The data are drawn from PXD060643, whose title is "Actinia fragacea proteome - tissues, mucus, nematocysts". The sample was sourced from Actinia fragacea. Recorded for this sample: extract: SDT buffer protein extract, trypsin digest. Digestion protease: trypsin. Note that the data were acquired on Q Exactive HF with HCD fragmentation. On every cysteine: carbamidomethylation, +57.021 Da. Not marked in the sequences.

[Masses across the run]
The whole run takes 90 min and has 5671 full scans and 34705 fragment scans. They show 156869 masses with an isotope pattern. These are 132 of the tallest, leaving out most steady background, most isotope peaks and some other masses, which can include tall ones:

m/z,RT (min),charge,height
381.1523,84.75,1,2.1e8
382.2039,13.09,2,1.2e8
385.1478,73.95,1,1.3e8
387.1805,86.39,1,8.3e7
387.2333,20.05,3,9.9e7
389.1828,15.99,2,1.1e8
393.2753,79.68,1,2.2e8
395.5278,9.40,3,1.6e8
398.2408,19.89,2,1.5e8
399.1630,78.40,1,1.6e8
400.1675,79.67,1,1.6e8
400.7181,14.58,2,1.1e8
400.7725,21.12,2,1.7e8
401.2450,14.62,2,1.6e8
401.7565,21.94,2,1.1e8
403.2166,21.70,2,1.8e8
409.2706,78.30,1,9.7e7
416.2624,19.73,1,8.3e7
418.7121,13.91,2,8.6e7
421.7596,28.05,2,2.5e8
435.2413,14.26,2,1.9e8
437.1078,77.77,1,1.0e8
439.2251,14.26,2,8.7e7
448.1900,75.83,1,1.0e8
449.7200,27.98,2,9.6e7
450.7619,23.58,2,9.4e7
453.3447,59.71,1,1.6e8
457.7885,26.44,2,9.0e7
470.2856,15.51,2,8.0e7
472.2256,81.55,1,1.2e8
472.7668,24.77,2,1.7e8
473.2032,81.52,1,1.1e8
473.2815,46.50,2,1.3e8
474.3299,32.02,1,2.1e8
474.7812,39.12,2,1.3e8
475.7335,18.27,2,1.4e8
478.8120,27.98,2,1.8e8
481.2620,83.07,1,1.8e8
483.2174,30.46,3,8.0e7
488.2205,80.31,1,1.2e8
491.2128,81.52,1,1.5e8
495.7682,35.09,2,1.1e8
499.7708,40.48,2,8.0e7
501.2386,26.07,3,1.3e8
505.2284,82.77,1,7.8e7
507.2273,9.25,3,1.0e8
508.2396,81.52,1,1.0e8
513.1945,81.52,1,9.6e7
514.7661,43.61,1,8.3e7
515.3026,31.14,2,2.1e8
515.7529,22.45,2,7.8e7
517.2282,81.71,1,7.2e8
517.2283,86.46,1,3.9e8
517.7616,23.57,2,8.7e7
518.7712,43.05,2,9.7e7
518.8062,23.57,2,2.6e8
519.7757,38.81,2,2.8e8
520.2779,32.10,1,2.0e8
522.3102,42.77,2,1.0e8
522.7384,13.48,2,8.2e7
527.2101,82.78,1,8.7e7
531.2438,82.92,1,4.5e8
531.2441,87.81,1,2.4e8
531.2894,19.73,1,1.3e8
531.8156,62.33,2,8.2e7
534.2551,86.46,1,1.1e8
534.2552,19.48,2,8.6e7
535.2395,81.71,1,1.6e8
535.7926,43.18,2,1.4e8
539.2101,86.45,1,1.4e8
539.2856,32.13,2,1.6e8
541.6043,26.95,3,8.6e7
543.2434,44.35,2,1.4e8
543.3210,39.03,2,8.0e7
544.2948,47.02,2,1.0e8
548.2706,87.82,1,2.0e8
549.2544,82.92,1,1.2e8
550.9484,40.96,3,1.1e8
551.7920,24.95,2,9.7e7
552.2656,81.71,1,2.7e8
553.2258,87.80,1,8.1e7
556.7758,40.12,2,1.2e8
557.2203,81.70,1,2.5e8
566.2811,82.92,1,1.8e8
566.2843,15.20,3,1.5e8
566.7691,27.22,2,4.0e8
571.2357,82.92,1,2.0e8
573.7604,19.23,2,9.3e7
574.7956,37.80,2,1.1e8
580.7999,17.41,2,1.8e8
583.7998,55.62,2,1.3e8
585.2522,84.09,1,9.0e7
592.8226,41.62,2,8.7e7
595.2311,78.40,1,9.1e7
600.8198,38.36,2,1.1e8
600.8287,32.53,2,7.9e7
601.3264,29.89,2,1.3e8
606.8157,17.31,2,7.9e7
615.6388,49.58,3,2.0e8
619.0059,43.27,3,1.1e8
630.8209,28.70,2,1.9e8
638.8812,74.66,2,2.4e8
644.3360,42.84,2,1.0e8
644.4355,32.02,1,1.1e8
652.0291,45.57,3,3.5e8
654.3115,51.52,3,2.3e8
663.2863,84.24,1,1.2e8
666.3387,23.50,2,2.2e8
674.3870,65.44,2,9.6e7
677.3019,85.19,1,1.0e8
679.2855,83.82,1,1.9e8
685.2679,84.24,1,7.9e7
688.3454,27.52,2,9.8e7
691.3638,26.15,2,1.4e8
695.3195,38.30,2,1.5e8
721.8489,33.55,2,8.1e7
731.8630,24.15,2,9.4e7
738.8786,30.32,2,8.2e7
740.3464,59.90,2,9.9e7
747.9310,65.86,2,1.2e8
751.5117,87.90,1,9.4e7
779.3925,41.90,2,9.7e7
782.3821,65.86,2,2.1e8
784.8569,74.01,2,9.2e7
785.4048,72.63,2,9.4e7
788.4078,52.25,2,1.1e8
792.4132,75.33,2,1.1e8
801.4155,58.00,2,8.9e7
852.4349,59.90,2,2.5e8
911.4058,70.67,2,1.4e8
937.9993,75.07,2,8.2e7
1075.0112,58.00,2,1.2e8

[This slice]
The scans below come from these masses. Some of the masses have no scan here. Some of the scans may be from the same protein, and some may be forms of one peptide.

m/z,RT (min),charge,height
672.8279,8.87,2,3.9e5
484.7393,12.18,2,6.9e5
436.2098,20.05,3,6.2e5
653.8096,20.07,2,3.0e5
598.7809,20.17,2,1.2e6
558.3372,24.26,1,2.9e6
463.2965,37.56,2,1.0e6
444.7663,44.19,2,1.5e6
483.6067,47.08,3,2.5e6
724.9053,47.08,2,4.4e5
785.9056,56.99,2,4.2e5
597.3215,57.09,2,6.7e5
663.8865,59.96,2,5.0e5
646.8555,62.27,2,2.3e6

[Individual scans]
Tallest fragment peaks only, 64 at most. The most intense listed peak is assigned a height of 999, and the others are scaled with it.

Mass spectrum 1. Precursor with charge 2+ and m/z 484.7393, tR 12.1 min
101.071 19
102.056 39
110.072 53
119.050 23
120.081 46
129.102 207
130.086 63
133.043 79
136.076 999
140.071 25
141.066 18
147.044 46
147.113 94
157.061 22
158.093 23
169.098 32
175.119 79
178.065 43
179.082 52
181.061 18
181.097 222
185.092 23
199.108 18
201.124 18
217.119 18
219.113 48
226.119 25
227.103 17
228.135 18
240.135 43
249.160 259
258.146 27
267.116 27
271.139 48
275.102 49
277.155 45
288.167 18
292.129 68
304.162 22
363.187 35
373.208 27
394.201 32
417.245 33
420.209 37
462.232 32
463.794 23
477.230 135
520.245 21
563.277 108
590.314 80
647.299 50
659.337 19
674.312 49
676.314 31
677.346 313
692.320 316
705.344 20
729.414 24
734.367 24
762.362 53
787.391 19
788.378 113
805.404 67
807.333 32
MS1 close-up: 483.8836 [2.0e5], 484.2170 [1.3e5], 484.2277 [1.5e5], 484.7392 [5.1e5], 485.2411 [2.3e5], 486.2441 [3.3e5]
Best match: YQSLGGSEK
Match probability: 99%
Also possible: none
Fragment matches:
ion	m/z
imm. Q	101.07
imm. E	102.06
y1-H2O	129.10
y1-NH3	130.09
imm. Y	136.08
y1	147.11
internal SL	201.12
internal LGG	228.14
y2-H2O	258.15
b2-NH3	275.10
b2	292.13
y3	363.19
y8-H2O++	394.20
y4	420.21
y5	477.23
y6	590.31
y7-H2O	659.34
y7	677.35
y8-H2O	787.39
y8-NH3	788.38
y8	805.40

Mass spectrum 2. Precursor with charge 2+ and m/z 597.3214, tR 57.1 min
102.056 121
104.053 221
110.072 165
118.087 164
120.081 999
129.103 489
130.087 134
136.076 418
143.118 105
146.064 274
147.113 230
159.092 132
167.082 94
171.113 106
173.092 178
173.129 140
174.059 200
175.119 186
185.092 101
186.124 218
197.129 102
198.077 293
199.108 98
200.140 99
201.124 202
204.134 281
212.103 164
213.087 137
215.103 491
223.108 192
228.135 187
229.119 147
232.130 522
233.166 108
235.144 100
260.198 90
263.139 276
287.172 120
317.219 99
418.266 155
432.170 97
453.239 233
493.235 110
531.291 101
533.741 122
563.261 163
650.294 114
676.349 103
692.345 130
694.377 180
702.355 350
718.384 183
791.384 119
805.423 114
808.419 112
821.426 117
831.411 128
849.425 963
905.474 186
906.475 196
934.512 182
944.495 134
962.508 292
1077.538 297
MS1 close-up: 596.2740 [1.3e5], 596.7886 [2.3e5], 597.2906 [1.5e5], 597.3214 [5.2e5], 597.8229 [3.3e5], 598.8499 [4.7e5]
Best match: KASPFGGGFINV
Match probability: 99%
Also possible: none
Fragment matches:
ion	m/z
y1	118.09
imm. F	120.08
b2	200.14
y2-NH3	215.10
y2	232.13
b3	287.17
b5	531.29
internal PFGGGF	563.26
b8	702.36
a9	821.43
b9-H2O	831.41
b9	849.43
a10	934.51
b10-H2O	944.50
b10	962.51

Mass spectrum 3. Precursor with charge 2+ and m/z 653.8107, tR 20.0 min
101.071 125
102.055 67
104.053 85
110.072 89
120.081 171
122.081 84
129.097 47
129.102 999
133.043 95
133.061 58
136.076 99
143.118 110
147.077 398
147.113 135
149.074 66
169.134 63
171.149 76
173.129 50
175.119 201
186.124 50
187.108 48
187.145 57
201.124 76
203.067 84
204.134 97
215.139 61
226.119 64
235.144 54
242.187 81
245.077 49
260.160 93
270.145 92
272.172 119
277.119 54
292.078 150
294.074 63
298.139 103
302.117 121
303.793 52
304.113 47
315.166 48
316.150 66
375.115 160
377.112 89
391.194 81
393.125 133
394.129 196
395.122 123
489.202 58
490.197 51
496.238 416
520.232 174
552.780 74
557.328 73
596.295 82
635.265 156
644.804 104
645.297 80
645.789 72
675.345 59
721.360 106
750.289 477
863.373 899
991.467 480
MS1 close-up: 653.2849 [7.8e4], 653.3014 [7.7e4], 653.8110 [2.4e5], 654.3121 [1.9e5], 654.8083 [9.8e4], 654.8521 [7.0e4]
Best match: DSIKLDDESER
Match probability: 99%
Also possible: none
Fragment matches:
ion	m/z
imm. E	102.06
y1	175.12
b2	203.07
b3-H2O	298.14
b3	316.15
y3	391.19
y8++	496.24
y4	520.23
y9++	552.78
b5	557.33
y10++	596.30
y5	635.27
precursor-H2O++	644.80
precursor-NH3++	645.30
y6	750.29
y7	863.37
y8	991.47

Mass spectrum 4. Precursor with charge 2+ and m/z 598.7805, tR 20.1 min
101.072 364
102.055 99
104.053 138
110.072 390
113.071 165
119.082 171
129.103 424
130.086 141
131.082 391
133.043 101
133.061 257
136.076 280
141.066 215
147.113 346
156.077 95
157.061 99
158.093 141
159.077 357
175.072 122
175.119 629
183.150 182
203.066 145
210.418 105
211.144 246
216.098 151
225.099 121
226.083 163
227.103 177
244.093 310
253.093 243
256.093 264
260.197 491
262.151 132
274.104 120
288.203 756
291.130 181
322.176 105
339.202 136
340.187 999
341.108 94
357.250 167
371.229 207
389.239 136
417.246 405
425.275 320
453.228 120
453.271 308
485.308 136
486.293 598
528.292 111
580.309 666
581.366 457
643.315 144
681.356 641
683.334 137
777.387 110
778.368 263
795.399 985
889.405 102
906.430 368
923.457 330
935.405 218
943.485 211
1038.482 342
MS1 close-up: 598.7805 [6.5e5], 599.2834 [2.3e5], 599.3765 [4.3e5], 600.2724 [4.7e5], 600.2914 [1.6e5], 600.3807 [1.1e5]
Best match: ASDQNTYELR
Match probability: 99%
Also possible: none
Fragment matches:
ion	m/z
imm. Q	101.07
imm. E	102.06
a2	131.08
imm. Y	136.08
b2-H2O	141.07
y1-NH3	158.09
b2	159.08
internal SD-CO	175.07
y1	175.12
internal SD	203.07
internal NT	216.10
internal DQ	244.09
b3-H2O	256.09
b3	274.10
y2	288.20
y3	417.25
y7-H2O++	453.23
y4	580.31
y5	681.36
y6-H2O	777.39
y6-NH3	778.37
y6	795.40
y7-NH3	906.43
y7	923.46
y8	1038.48

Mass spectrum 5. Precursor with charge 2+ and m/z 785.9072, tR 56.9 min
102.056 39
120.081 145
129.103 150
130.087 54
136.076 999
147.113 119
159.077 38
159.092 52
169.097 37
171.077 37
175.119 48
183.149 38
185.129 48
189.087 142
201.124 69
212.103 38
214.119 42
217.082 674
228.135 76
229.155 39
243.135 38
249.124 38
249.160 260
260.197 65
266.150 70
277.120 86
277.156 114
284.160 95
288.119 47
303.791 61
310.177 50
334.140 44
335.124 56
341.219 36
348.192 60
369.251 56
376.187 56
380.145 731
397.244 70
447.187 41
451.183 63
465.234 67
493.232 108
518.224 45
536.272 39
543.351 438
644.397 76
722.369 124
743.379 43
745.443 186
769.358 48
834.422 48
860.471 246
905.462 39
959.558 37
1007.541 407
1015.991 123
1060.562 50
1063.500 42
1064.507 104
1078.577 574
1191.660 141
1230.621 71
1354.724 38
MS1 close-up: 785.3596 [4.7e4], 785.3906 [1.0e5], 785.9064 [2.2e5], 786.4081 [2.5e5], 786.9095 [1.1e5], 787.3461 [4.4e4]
Best match: SEYIAFDTTPSVIK
Match probability: 99%
Also possible: none
Fragment matches:
ion	m/z
imm. E	102.06
imm. F	120.08
y1-H2O	129.10
y1-NH3	130.09
imm. Y	136.08
y1	147.11
internal IA	185.13
a2	189.09
b2	217.08
internal YI-CO	249.16
y2	260.20
internal PSV-H2O	266.15
internal YI	277.16
internal PSV	284.16
internal AFD	334.14
internal YIA	348.19
b3	380.15
internal PSVI	397.24
a4	465.23
b4	493.23
y5	543.35
y6	644.40
y7	745.44
y8	860.47
y9	1007.54
y10-H2O	1060.56
y10	1078.58
y11	1191.66
y12	1354.72

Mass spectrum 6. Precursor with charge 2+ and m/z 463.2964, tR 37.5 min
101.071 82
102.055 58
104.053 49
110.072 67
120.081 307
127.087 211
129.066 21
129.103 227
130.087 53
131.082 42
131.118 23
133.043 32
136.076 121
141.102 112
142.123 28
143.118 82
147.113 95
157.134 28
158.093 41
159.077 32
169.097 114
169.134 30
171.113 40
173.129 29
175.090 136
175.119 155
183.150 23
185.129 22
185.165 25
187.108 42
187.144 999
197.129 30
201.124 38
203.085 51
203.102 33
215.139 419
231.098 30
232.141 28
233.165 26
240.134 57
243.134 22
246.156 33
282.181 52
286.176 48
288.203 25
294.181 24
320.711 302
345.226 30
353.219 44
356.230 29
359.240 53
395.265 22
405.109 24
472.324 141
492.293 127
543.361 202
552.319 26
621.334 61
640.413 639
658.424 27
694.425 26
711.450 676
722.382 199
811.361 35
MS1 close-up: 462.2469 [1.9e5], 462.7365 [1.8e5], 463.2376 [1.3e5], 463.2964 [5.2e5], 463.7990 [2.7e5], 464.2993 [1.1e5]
Best match: TIAPALIAR
Match probability: 99%
Also possible: none
Fragment matches:
ion	m/z
internal AP-CO	141.10
internal IA-CO	157.13
y1-NH3	158.09
internal AP	169.10
y1	175.12
internal IA	185.13
a2	187.14
b2-H2O	197.13
b2	215.14
internal APA	240.13
y2	246.16
internal IAP	282.18
b3	286.18
y6++	320.71
internal IAPA	353.22
y7++	356.23
y3	359.24
internal PALI	395.27
y4	472.32
y5	543.36
y6	640.41
y7-NH3	694.43
y7	711.45

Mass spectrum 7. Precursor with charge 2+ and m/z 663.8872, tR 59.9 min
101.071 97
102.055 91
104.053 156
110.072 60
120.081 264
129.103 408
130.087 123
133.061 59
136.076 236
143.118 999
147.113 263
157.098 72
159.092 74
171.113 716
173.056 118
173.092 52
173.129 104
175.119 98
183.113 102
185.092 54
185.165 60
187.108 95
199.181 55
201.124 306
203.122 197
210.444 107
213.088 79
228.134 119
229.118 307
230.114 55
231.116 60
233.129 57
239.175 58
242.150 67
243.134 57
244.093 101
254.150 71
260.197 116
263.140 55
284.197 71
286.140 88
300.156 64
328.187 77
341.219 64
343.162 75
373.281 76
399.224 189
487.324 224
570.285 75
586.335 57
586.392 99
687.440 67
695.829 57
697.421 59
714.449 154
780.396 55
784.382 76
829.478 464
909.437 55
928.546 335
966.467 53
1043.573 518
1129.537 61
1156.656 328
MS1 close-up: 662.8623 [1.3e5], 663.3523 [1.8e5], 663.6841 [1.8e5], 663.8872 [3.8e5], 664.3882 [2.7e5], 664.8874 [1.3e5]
Best match: AVLDVDQVNLLK
Match probability: 99%
Also possible: none
Fragment matches:
ion	m/z
imm. Q	101.07
y1-H2O	129.10
y1-NH3	130.09
a2	143.12
y1	147.11
b2	171.11
internal LD-CO	201.12
internal QV	228.13
internal LD	229.12
internal DQ	244.09
y2	260.20
b3	284.20
internal VLD	328.19
internal NLL	341.22
internal VDQ	343.16
y3	373.28
b4	399.22
y4	487.32
y5	586.39
y6-NH3	697.42
y6	714.45
y7	829.48
y8	928.55
y9	1043.57
y10	1156.66

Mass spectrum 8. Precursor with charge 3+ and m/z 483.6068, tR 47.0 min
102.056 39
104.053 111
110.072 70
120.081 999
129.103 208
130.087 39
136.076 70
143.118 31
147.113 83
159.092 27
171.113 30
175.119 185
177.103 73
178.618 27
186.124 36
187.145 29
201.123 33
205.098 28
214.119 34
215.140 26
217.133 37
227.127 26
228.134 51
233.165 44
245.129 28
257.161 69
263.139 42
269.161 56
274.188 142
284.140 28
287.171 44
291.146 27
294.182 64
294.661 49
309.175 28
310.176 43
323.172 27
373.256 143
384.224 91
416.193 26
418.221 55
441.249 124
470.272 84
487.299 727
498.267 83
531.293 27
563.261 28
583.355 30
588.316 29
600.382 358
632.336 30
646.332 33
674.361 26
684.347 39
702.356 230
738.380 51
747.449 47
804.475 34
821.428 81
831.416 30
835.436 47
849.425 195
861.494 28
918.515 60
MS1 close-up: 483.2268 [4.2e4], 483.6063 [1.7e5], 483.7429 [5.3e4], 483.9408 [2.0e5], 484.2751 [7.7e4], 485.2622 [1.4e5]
Against scan 2, the neutral mass is about 255.17 Da heavier. Recurring here: that scan's b3, b5, b8 and b9. Moved by the same mass: scan 2's y1 to 373.26 (y3 here), y2 to 487.30 (y4 here).
Best match: KASPFGGGFINVVR
Match probability: 99%
Also possible: none
Fragment matches:
ion	m/z
imm. F	120.08
y1	175.12
internal FG-CO	177.10
y3-NH3++	178.62
internal NV-CO	186.12
internal FG	205.10
internal NV	214.12
internal PF-CO	217.13
internal IN	228.13
internal PF	245.13
y2-NH3	257.16
b3-H2O	269.16
y2	274.19
b3	287.17
b6++	294.66
b7++	323.17
y3	373.26
b4	384.22
internal PFGGG	416.19
y4-NH3	470.27
y4	487.30
b5	531.29
internal PFGGGF	563.26
y5-NH3	583.36
b6	588.32
y5	600.38
a8	674.36
b8-H2O	684.35
b8	702.36
y6	747.45
y7	804.48
a9	821.43
b9-H2O	831.42
b9	849.43
y8	861.49
y9	918.52

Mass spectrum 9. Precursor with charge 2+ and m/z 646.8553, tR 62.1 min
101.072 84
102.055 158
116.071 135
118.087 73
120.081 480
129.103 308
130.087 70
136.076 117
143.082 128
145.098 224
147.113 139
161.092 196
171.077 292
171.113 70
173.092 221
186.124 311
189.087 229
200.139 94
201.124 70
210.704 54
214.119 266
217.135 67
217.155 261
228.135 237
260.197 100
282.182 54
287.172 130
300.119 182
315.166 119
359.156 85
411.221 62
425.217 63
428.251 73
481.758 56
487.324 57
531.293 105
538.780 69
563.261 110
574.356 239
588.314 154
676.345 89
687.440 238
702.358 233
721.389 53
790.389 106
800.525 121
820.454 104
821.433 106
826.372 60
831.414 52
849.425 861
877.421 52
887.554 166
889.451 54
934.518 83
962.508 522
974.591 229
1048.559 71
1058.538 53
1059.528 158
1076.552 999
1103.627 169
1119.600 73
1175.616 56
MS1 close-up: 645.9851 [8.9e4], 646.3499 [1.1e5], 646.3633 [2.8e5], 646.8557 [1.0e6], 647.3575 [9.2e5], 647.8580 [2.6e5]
Against scan 2, the neutral mass is about 99.07 Da heavier. Shared peaks include that scan's b2, b3, b5, b8, b9, b10 and y1.
Best match: KASPFGGGFINVV
Match probability: 99%
Also possible: none
Fragment matches:
ion	m/z
y1	118.09
imm. F	120.08
internal NV-CO	186.12
b2	200.14
internal NV	214.12
y2	217.16
internal IN	228.14
b3	287.17
b9++	425.22
b10++	481.76
b5	531.29
b11++	538.78
internal PFGGGF	563.26
b6	588.31
b8	702.36
a9	821.43
b9-H2O	831.41
b9	849.43
a10	934.52
b10	962.51
a11	1048.56
b11-H2O	1058.54
b11-NH3	1059.53
b11	1076.55
b12	1175.62

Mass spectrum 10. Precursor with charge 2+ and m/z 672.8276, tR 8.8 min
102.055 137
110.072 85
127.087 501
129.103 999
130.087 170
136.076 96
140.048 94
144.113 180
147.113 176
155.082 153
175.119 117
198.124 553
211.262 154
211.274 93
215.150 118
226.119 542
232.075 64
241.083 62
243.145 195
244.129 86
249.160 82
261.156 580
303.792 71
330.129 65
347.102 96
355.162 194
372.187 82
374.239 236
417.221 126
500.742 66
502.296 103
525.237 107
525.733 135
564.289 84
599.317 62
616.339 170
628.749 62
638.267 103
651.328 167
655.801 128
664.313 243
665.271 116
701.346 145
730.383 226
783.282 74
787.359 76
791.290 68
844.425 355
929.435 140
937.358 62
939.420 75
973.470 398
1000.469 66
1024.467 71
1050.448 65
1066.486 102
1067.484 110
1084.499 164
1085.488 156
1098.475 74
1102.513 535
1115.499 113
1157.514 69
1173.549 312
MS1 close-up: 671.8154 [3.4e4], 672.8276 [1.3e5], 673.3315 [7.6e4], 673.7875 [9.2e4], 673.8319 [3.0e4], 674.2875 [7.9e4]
Best match: (carb)-KAEENNNQLNK
Match probability: 90%
Also possible: none
Fragment matches:
ion	m/z
imm. E	102.06
y1-H2O	129.10
y1-NH3	130.09
a1	144.11
y1	147.11
a2	215.15
b2-NH3	226.12
b2	243.15
y2-NH3	244.13
y2	261.16
internal AEE	330.13
b3-NH3	355.16
b3	372.19
y3	374.24
y4	502.30
y5-NH3	599.32
y5	616.34
precursor-NH3++	664.31
y6	730.38
y7	844.43
y8	973.47
b9-H2O	1066.49
b9-H2O iso1	1067.48
b9	1084.50
y9-NH3	1085.49
y9	1102.51
y10	1173.55

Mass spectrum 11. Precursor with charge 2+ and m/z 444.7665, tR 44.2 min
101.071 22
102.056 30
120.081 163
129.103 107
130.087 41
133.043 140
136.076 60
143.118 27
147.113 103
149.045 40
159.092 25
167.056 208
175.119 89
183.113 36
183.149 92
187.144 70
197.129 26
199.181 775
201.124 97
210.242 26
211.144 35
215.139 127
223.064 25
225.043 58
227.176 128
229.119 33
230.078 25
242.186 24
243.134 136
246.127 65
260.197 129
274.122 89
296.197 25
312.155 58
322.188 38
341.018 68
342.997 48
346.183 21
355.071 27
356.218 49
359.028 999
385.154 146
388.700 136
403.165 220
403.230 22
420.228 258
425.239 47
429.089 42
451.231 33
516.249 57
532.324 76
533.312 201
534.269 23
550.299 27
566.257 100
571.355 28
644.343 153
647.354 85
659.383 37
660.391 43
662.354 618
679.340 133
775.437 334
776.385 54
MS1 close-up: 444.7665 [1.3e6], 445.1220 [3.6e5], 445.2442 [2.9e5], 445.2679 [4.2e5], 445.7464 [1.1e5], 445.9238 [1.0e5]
Best match: IIELCLK
Match probability: 95%
Also possible: none
Fragment matches:
ion	m/z
imm. E	102.06
y1-H2O	129.10
y1-NH3	130.09
imm. C(cam)	133.04
y1	147.11
a2	199.18
b2	227.18
y2-H2O	242.19
y2	260.20
b3	356.22
internal ELC-H2O	385.15
internal ELC	403.17
y3	420.23
internal IELC	516.25
y4	533.31
y5-H2O	644.34
y5	662.35
y6	775.44

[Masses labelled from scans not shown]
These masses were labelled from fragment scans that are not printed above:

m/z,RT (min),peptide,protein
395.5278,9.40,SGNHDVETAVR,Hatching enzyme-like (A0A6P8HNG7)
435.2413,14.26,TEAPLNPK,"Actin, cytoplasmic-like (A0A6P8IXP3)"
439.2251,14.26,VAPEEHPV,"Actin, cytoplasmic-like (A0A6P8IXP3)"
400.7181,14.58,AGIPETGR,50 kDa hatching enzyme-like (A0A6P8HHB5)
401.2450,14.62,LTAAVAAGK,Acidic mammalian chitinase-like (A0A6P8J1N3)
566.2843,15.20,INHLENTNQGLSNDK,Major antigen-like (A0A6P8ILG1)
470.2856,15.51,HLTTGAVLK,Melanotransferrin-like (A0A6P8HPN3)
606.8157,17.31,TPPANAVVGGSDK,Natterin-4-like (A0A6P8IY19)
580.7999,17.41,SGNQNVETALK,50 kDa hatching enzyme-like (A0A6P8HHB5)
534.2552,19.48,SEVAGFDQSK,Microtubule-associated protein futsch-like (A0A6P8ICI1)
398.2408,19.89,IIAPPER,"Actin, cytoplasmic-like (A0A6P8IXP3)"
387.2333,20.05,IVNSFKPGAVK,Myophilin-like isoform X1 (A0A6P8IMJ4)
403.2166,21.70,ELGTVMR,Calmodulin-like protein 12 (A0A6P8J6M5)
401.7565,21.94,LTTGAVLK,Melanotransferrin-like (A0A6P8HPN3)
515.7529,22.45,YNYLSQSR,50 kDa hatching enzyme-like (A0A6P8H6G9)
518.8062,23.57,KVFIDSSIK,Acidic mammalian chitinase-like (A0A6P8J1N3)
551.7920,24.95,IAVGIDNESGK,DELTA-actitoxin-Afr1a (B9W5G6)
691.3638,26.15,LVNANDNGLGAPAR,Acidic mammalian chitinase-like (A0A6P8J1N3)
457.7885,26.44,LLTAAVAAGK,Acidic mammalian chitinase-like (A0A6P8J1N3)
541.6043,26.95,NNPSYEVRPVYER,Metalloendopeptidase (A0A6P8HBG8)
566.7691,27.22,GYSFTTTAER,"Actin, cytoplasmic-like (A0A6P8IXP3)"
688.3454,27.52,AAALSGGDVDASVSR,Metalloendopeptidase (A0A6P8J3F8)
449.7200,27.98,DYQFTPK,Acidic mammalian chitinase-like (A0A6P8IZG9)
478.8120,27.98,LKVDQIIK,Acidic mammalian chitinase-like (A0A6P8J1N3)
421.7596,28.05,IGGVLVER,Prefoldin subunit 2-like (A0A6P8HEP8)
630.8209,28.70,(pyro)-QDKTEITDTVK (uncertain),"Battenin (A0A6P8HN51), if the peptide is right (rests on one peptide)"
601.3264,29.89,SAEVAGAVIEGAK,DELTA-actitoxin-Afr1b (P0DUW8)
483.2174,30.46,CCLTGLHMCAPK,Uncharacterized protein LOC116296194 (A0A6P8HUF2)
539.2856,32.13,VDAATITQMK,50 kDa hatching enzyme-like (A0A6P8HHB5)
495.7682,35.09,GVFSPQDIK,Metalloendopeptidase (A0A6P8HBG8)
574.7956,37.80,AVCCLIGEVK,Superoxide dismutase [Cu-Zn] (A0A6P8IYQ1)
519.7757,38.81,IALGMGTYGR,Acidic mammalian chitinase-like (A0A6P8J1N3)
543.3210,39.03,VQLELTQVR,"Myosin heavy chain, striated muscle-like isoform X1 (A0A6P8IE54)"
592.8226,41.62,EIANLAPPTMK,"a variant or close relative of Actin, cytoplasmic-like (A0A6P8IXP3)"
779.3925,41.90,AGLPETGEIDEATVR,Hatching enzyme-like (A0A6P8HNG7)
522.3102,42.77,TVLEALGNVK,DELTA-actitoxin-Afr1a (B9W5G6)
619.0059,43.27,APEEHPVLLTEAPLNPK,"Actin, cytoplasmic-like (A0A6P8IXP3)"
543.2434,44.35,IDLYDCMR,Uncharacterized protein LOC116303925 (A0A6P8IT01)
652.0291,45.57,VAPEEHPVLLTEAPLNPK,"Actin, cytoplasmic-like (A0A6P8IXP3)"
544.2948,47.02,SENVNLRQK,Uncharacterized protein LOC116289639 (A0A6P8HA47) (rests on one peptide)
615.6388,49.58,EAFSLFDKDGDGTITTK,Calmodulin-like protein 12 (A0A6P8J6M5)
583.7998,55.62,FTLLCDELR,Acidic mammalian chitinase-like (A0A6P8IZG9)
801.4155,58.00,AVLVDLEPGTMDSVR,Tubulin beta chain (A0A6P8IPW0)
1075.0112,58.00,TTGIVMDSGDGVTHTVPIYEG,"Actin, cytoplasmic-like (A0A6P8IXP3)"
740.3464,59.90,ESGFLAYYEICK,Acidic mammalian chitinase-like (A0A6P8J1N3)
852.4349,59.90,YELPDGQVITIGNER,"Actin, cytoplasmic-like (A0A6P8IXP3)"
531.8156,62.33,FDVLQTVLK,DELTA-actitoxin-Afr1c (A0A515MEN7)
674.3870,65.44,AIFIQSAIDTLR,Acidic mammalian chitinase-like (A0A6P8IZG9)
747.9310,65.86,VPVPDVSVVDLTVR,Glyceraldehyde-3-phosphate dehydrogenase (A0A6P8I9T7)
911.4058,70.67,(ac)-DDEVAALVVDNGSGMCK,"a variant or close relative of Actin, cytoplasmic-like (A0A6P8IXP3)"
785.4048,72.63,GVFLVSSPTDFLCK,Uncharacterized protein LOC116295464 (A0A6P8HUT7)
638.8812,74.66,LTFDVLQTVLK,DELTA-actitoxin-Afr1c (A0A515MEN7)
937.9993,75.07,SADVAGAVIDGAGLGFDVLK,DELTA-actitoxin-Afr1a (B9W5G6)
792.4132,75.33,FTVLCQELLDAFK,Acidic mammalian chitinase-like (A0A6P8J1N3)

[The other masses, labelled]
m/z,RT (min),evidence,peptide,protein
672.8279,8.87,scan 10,(carb)-KAEENNNQLNK,RNA-binding protein 25-like isoform X1 (A0A6P8J6Q8)
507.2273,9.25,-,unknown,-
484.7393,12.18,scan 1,YQSLGGSEK,F-box protein At5g06550-like (A0A6P8IEU9)
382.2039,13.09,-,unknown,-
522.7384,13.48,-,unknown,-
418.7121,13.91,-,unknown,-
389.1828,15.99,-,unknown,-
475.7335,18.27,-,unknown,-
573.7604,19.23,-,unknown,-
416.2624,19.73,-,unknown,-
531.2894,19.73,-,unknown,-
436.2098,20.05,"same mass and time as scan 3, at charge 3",DSIKLDDESER,Cullin-associated NEDD8-dissociated protein 1-like isoform X1 (A0A6P8I7D8)
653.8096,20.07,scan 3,DSIKLDDESER,Cullin-associated NEDD8-dissociated protein 1-like isoform X1 (A0A6P8I7D8)
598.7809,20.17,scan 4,ASDQNTYELR,Large ribosomal subunit protein eL22 (A0A6P8IIW2)
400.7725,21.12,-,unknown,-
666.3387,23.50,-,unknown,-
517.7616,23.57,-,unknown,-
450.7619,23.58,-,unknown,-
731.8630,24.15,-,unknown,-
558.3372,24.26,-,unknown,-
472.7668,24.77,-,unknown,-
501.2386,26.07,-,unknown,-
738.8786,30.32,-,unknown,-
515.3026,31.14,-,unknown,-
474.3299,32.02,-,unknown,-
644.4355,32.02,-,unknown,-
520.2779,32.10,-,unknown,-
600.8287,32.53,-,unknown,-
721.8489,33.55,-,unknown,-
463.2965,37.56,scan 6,TIAPALIAR,Cullin-associated NEDD8-dissociated protein 1-like isoform X1 (A0A6P8I7D8)
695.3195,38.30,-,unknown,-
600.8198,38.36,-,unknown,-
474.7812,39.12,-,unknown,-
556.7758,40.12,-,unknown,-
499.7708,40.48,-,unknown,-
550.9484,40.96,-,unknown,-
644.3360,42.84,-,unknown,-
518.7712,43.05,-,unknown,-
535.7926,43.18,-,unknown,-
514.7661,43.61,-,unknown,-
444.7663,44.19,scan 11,IIELCLK,Cullin-associated NEDD8-dissociated protein 1-like isoform X1 (A0A6P8I7D8)
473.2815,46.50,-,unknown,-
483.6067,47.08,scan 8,KASPFGGGFINVVR,RNA-binding protein 25-like isoform X1 (A0A6P8J6Q8)
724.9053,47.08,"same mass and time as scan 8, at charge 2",KASPFGGGFINVVR,RNA-binding protein 25-like isoform X1 (A0A6P8J6Q8)
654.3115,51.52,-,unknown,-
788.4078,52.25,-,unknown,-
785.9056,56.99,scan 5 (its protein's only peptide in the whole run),SEYIAFDTTPSVIK,Uncharacterized protein LOC116296574 isoform X2 (A0A6P8I647) (rests on one peptide)
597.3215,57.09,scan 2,KASPFGGGFINV,RNA-binding protein 25-like isoform X1 (A0A6P8J6Q8)
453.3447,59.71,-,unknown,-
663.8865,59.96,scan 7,AVLDVDQVNLLK,F-box protein At5g06550-like (A0A6P8IEU9)
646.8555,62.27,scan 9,KASPFGGGFINVV,RNA-binding protein 25-like isoform X1 (A0A6P8J6Q8)
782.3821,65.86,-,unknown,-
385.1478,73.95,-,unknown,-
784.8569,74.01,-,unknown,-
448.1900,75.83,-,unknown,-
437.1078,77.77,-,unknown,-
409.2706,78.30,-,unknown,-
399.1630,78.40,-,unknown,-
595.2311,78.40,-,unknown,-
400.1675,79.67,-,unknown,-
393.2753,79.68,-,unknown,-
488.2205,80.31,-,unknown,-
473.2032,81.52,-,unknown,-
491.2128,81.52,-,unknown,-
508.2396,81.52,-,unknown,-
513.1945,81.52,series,"probably a PEG-type polymer or detergent, one of a series with steps of C2H4O",-
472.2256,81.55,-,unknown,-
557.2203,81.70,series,"probably a PEG-type polymer or detergent, one of a series with steps of C2H4O",-
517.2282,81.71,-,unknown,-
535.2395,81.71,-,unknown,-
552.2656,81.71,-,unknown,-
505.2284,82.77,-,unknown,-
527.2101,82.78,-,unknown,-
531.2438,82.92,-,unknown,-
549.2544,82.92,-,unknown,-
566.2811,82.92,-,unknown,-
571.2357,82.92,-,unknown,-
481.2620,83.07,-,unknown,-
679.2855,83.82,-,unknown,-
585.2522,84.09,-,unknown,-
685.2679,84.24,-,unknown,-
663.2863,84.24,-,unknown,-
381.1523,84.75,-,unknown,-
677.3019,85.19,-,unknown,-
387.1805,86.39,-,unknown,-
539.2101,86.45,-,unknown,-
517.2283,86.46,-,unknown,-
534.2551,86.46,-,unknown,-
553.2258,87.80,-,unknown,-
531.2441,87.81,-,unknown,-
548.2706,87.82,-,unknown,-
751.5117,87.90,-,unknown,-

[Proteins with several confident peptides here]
- Scans 1 and 7: 2 peptides of F-box protein At5g06550-like (LOC116300140, A0A6P8IEU9, Actinia tenebrosa). These scans cover residues 220-231 and 442-450 of its 526 residues.
- Scans 2, 8, 9 and 10: 4 peptides of RNA-binding protein 25-like isoform X1 (LOC116309075, A0A6P8J6Q8, Actinia tenebrosa). These scans cover residues 248-258 and 310-323 of its 441 residues.
- Scans 3, 6 and 11: 3 peptides of Cullin-associated NEDD8-dissociated protein 1-like isoform X1 (LOC116298808, A0A6P8I7D8, Actinia tenebrosa). These scans cover residues 37-47, 296-302 and 371-379 of its 1231 residues.